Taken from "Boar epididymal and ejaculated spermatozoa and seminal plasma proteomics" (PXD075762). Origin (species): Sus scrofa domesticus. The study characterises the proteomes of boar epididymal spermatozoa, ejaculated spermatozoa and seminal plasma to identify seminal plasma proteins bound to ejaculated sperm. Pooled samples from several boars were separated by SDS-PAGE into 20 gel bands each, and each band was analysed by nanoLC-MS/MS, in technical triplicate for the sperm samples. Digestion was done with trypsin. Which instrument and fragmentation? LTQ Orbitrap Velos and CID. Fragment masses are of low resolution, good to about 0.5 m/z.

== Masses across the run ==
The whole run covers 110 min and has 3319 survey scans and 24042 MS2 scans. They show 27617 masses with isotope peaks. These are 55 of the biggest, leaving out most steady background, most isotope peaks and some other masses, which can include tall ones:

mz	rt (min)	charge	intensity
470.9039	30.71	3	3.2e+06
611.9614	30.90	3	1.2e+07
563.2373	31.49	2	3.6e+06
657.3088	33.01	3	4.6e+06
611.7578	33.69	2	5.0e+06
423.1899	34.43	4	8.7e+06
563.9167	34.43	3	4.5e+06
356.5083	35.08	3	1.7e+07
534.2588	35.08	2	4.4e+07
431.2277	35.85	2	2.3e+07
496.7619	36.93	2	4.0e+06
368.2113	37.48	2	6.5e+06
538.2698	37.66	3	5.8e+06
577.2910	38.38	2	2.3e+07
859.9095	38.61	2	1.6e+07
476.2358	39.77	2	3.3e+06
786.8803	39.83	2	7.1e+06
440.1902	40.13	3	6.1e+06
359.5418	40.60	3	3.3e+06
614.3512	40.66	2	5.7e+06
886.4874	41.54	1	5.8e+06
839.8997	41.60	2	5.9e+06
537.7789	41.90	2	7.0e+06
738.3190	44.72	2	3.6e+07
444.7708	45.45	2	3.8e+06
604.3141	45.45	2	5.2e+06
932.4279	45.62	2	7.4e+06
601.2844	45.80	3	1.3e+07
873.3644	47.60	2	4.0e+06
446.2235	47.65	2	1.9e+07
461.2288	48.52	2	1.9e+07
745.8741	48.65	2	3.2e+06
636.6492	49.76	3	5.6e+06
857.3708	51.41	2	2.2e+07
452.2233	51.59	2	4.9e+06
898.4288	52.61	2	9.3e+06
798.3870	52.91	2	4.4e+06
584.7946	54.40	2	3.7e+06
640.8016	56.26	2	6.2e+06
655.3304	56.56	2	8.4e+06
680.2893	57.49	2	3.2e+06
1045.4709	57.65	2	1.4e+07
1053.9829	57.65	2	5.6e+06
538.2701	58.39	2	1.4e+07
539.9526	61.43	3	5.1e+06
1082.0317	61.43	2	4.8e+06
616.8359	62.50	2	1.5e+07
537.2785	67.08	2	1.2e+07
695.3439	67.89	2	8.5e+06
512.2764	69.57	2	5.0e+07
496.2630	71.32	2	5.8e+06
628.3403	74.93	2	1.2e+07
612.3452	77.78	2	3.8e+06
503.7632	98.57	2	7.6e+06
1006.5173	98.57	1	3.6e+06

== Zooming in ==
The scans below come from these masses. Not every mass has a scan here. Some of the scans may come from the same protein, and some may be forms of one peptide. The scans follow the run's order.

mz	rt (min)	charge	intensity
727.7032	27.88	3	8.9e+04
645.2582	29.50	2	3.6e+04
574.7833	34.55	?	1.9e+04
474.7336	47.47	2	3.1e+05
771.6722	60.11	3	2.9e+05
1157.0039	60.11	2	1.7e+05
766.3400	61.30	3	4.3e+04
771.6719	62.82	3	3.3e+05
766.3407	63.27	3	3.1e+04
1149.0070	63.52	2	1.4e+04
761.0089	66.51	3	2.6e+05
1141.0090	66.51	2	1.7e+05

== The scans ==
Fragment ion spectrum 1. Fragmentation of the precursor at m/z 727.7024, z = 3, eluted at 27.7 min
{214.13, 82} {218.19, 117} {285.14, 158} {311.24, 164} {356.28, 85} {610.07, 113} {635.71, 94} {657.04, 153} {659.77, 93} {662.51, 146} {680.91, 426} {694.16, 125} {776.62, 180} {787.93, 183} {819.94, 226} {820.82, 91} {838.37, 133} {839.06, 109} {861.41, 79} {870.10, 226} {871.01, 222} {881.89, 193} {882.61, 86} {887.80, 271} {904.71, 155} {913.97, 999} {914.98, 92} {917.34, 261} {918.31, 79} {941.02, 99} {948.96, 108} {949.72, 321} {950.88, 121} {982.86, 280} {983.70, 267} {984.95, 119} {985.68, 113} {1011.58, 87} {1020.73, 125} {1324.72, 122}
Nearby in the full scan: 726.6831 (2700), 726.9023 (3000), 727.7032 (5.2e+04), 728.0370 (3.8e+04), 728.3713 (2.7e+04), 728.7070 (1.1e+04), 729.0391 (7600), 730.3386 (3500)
Labelled peaks: y2 +AK at 218.19; y11^2+ at 662.51; y15^2+ at 870.10; y17^2+ +AS at 948.96; y18^3+ +A at 657.04; b3 +AAA at 214.13; b4 +A at 285.14; b5 +A at 356.28; b19^2+ at 982.86
Possible sequences:
* AAAAASTSVKPIFSRDM(+15.99)NEAK | 0.60
* AAAAASTSVKP(+15.99)IFSRDMNEAK | 0.15
The fragments leave the site open.

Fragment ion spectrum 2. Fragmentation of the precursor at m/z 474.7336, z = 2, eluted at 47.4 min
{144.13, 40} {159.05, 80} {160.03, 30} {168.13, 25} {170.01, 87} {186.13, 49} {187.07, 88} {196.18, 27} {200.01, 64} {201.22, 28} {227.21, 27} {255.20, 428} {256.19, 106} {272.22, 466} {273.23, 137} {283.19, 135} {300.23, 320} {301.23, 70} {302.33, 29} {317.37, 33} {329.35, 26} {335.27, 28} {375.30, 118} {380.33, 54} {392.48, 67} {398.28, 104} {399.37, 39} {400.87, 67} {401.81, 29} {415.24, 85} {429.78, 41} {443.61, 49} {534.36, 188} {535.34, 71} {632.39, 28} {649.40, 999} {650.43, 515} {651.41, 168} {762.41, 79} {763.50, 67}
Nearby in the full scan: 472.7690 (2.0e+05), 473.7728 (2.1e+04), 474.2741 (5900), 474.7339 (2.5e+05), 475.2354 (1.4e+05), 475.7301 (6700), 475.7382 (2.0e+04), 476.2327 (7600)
Labelled peaks: y2 +K(+57.02)L at 317.37; y4 +GC(+57.02) at 534.36; y5 +D at 649.40; y6 +L at 762.41; b2 +WL at 300.23; b3 +D at 415.24; b2-NH3 at 283.19; a2 at 272.22; y4 13C at 535.34; y5 13C at 650.43
Possible sequences:
* WLDGC(+57.02)K(+57.02)L | 0.70

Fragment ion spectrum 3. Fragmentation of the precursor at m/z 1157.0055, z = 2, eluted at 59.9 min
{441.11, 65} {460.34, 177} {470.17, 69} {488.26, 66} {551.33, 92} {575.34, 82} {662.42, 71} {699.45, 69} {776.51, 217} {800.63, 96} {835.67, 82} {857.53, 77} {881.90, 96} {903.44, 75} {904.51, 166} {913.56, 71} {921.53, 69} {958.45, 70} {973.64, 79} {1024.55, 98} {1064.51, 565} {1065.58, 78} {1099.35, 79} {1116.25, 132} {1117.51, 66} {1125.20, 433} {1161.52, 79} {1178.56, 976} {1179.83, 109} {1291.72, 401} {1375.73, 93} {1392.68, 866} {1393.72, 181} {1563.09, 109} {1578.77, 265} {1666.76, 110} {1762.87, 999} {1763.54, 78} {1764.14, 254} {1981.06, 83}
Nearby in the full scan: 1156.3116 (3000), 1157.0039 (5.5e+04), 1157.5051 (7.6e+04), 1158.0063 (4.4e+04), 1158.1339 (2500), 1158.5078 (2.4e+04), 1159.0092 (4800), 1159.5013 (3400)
Labelled peaks: y4 at 460.34; y5 +D at 575.34; y6 +S at 662.42; y7 +N at 776.51; y8 +Q at 904.51; y9 +C(+57.02) at 1064.51; y10 +N at 1178.56; y11 +L at 1291.72; y12 +T at 1392.68; y13 +W at 1578.77; y15 +PS at 1762.87; y15^2+ at 881.90; y16 +W(+31.99) at 1981.06; b5 at 551.33; b8 +PSW at 921.53; y10-NH3 at 1161.52; y12-NH3 at 1375.73; b8-H2O at 903.44; b10-H2O at 1117.51; y9 13C at 1065.58; y12 13C at 1393.72
Possible sequences:
* GM(+15.99)GAW(+31.99)PSWTLNC(+57.02)QNSDTLAR | 0.85

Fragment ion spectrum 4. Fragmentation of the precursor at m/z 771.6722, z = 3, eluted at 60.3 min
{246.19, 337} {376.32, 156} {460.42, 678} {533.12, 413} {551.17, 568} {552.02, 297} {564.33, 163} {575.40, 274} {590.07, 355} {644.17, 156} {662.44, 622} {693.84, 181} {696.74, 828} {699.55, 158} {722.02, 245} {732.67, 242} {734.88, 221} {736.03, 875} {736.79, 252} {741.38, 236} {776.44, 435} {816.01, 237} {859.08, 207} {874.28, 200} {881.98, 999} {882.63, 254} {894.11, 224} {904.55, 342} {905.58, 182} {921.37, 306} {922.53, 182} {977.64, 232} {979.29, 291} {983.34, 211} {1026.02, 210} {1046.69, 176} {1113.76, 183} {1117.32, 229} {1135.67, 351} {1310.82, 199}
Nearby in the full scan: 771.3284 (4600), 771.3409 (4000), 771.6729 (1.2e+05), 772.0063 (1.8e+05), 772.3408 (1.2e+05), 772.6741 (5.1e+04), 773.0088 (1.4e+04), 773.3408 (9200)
Same neutral mass as scan 3, in a different charge state and at about the same time. Recurring here: scan 3's b5, b8, y4, y5, y6, y7, y8 and y15^2+.
Labelled peaks: y2 +AR at 246.19; y4 +TL at 460.42; y5 +D at 575.40; y6 +S at 662.44; y7 +N at 776.44; y8 +Q at 904.55; y10^2+ +NC(+57.02) at 590.07; y15^2+ at 881.98; b5 at 551.17; b8 +PSW at 921.37; b10 +TL at 1135.67; y9^2+ or b5-H2O at 533.12; y12^2+ or b12-H2O^2+ at 696.74; y8 13C at 905.58; b8 13C at 922.53
Possible sequences:
* GM(+15.99)GAW(+31.99)PSWTLNC(+57.02)QNSDTLAR | 0.85

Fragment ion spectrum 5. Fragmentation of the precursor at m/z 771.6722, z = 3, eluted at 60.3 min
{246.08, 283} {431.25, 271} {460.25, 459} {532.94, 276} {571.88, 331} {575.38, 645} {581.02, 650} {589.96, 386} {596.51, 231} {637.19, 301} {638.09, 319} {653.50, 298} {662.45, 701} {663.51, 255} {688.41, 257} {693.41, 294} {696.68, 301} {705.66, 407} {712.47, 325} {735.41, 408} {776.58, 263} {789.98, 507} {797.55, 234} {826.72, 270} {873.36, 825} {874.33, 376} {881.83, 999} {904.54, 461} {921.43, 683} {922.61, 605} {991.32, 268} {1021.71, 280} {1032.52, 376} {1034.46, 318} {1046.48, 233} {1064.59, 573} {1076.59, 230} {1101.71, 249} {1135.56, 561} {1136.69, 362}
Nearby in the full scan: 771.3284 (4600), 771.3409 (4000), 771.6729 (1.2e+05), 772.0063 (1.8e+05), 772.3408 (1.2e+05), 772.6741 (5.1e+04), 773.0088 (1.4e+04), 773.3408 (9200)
Same precursor as scan 4 and at about the same time. Recurring here: scan 4's b10, y4, y5, y6, y7, y8, y10^2+ and y15^2+.
Labelled peaks: y4 at 460.25; y5 +D at 575.38; y6 +S at 662.45; y7 +N at 776.58; y8 +Q at 904.54; y9 +C(+57.02) at 1064.59; y9^2+ at 532.94; y10^2+ +N at 589.96; y13^2+ +WTL at 789.98; y15^2+ +PS at 881.83; y16^2+ +W(+31.99) at 991.32; b7 at 735.41; b8 +W at 921.43; b10 +TL at 1135.56; b12^2+ +NC(+57.02) at 705.66; b14^2+ +QN at 826.72; b18^2+ at 1034.46; y12^2+ or b12-H2O^2+ at 696.68; y6 13C at 663.51; b10 13C at 1136.69
Possible sequences:
* GM(+15.99)GAW(+31.99)PSWTLNC(+57.02)QNSDTLAR | 0.85

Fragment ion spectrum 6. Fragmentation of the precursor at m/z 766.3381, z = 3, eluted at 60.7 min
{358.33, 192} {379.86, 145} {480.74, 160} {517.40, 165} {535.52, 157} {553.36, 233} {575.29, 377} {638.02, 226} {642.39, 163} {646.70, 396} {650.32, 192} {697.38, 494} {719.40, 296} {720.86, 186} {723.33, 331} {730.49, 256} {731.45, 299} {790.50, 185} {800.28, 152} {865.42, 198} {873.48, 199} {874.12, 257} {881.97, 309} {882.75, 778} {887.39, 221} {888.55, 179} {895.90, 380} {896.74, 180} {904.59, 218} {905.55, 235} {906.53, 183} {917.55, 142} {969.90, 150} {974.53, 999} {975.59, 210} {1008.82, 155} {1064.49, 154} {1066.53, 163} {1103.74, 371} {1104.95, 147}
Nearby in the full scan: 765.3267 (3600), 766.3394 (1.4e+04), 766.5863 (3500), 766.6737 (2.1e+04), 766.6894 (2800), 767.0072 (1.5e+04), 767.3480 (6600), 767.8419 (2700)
Labelled peaks: y5 at 575.29; y8 +QNS at 904.59; y9 +C(+57.02) at 1064.49; y11^2+ +LN at 646.70; y15^2+ at 881.97; b7 at 719.40; b8 +W at 905.55; b17^2+ at 969.90; b8-H2O or y8-NH3 at 887.39
Possible sequences:
* GM(+31.99)GAWPSWTLNC(+57.02)QNSDTLAR | 0.20
* GMGAW(+31.99)PSWTLNC(+57.02)QNSDTLAR | 0.20
The fragments leave the site open.

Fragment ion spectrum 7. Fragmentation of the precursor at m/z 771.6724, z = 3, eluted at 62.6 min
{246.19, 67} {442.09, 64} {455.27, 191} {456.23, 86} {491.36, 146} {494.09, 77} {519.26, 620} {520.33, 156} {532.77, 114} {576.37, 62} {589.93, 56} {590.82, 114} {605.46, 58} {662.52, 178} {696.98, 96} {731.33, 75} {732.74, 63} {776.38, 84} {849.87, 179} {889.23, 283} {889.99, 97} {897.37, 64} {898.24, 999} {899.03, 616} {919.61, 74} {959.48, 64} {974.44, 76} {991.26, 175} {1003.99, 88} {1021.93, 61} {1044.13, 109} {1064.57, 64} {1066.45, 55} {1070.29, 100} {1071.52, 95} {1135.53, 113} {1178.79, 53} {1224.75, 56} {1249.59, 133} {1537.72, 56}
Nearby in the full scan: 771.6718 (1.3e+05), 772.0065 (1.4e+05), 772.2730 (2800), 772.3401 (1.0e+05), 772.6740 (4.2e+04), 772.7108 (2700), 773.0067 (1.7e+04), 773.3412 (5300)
Same precursor as scan 4, but 2 min later. A modification may sit on another residue here, which would move the fragments between the two sites. Shared peaks include scan 4's b10, y2, y6, y7 and y10^2+.
Labelled peaks: y2 +AR at 246.19; y6 at 662.52; y7 +N at 776.38; y9 +C(+57.02)Q at 1064.57; y9^2+ at 532.77; y10^2+ +N at 589.93; y12^2+ +TL at 696.98; y14^2+ +SW(+31.99) at 849.87; y15^2+ +P at 898.24; y16^2+ +W at 991.26; b5 at 519.26; b10 at 1135.53; b11 +N at 1249.59; b13 +C(+57.02)Q at 1537.72; b19^2+ at 1070.29; y15-H2O^2+ at 889.23; b5 13C at 520.33
Possible sequences:
* GM(+15.99)GAWPSW(+31.99)TLNC(+57.02)QNSDTLAR | 0.75
* GMGAW(+15.99)PSW(+31.99)TLNC(+57.02)QNSDTLAR | 0.05
The fragments leave the site open.

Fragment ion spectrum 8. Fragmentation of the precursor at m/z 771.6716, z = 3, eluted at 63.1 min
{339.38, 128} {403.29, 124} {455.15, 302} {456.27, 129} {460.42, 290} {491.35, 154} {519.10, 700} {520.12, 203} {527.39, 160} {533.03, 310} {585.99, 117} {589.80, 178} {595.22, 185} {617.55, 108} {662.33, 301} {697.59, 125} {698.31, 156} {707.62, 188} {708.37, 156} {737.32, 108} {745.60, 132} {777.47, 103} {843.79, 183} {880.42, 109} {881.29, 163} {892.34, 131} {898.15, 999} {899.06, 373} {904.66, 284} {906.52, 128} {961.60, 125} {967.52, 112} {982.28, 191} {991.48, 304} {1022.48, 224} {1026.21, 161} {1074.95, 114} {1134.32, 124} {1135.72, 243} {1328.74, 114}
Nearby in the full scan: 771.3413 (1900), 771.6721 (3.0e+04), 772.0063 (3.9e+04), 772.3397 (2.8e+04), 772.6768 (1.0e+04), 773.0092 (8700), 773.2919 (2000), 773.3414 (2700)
Labelled peaks: y4 at 460.42; y6 +SD at 662.33; y8 +QN at 904.66; y9^2+ +C(+57.02) at 533.03; y10^2+ +N at 589.80; y15^2+ at 898.15; b5 at 519.10; b9 at 1022.48; b10 +L at 1135.72; y16-H2O^2+ at 982.28; a5 at 491.35; b5 13C at 520.12
Possible sequences:
* GM(+15.99)GAWPSW(+31.99)TLNC(+57.02)QNSDTLAR | 0.30
* GMGAW(+15.99)PSW(+31.99)TLNC(+57.02)QNSDTLAR | 0.05
The fragments leave the site open.

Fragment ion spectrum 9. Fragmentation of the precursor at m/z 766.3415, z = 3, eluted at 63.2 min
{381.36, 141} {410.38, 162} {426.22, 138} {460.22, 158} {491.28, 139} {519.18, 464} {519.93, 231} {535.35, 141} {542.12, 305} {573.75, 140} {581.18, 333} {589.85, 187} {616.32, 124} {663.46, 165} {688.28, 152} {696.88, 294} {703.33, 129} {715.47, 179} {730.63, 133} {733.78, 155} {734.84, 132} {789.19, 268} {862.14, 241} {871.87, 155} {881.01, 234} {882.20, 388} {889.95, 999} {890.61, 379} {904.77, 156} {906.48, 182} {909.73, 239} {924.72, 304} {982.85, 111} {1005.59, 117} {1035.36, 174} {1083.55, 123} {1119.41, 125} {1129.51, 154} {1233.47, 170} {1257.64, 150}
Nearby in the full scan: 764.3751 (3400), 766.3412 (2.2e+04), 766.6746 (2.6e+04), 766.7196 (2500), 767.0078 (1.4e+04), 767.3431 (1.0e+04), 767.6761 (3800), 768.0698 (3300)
Labelled peaks: y4 at 460.22; y10^2+ at 589.85; y12^2+ +TL at 696.88; y15^2+ +PSW(+15.99) at 889.95; y16^2+ +W at 982.85; b5 at 519.18; b6 +P at 616.32; b7 +S at 703.33; b10 +W(+15.99)TL at 1119.41; b11 +N at 1233.47; b15^2+ at 862.14; y15-H2O^2+ at 881.01
Possible sequences:
* GM(+15.99)GAWPSW(+15.99)TLNC(+57.02)QNSDTLAR | 0.30

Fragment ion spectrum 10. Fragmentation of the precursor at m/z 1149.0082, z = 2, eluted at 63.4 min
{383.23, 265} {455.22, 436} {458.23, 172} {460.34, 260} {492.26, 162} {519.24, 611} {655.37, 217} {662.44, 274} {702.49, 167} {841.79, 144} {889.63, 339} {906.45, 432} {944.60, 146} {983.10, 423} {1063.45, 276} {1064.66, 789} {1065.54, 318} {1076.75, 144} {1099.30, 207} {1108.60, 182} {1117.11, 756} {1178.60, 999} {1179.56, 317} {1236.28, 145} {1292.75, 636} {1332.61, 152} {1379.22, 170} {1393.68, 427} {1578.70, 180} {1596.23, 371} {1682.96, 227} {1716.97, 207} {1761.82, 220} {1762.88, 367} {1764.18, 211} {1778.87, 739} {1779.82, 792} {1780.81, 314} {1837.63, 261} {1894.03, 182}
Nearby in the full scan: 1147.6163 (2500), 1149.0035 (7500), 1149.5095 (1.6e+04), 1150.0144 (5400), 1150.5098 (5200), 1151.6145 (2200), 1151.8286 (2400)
Labelled peaks: y4 at 460.34; y6 +SD at 662.44; y9 +C(+57.02)QN at 1064.66; y10 +N at 1178.60; y13 +WTL at 1578.70; y15 +P(+15.99)S at 1778.87; y16^2+ +W at 983.10; b5 at 519.24; b12 at 1393.68; y15-NH3 at 1761.82; y9 13C at 1065.54; y10 13C at 1179.56; y15 13C at 1779.82
Possible sequences:
* GM(+15.99)GAWP(+15.99)SWTLNC(+57.02)QNSDTLAR | 0.30
* GM(+15.99)GAWPSW(+15.99)TLNC(+57.02)QNSDTLAR | 0.10
The fragments leave the site open.

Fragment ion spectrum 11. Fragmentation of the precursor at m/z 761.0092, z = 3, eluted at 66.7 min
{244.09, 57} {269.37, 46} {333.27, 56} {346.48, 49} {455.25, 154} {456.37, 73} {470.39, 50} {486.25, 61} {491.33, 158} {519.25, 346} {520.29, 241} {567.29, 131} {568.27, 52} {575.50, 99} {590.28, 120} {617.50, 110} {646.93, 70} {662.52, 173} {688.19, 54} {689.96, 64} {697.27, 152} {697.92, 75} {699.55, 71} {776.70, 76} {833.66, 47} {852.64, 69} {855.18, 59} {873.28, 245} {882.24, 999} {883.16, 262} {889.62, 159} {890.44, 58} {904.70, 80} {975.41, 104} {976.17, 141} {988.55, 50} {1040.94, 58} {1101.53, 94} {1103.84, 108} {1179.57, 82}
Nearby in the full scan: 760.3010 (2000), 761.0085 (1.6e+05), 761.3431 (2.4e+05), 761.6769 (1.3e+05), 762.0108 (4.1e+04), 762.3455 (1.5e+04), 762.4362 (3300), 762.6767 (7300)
Against scan 4, this peptide measures about 31.99 Da lighter. Recurring here: that scan's y5, y6, y7, y8 and y15^2+. Shifted by that mass: scan 4's b5 to 519.25, b8 to 889.62.
Labelled peaks: y5 at 575.50; y6 +S at 662.52; y7 +N at 776.70; y8 +Q at 904.70; y12^2+ at 697.27; y14^2+ +SW at 833.66; y15^2+ +P at 882.24; y16^2+ +W at 975.41; b4 at 333.27; b5 +W at 519.25; b8 +PSW at 889.62; y12-H2O^2+ at 688.19; y15-H2O^2+ at 873.28; a5 at 491.33; b10 or y19-H2O^2+ at 1103.84; b8 13C at 890.44
Possible sequences:
* GM(+15.99)GAWPSWTLNC(+57.02)QNSDTLAR | 0.90

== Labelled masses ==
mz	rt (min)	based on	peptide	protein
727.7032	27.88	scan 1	AAAAASTSVKPIFSRDM(+15.99)NEAK (uncertain)	NADH dehydrogenase [ubiquinone] 1 alpha subcomplex subunit 6 (A0A8D1W6V0), if the peptide is right
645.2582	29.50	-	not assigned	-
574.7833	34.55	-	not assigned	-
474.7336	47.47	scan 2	WLDGC(+57.02)K(+57.02)L (uncertain)	LYZL4, if the peptide is right
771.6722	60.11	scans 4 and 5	GM(+15.99)GAW(+31.99)PSWTLNC(+57.02)QNSDTLAR	LYZL4
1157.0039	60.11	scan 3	GM(+15.99)GAW(+31.99)PSWTLNC(+57.02)QNSDTLAR	LYZL4
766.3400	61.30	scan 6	GM(+31.99)GAWPSWTLNC(+57.02)QNSDTLAR (only a guess)	LYZL4, if the peptide is right
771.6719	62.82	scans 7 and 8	GM(+15.99)GAWPSW(+31.99)TLNC(+57.02)QNSDTLAR (uncertain)	LYZL4, if the peptide is right
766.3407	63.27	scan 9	GM(+15.99)GAWPSW(+15.99)TLNC(+57.02)QNSDTLAR (only a guess)	LYZL4, if the peptide is right
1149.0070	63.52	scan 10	GM(+15.99)GAWP(+15.99)SWTLNC(+57.02)QNSDTLAR (only a guess)	LYZL4, if the peptide is right
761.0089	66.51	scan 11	GM(+15.99)GAWPSWTLNC(+57.02)QNSDTLAR	LYZL4
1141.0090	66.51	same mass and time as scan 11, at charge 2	GM(+15.99)GAWPSWTLNC(+57.02)QNSDTLAR	LYZL4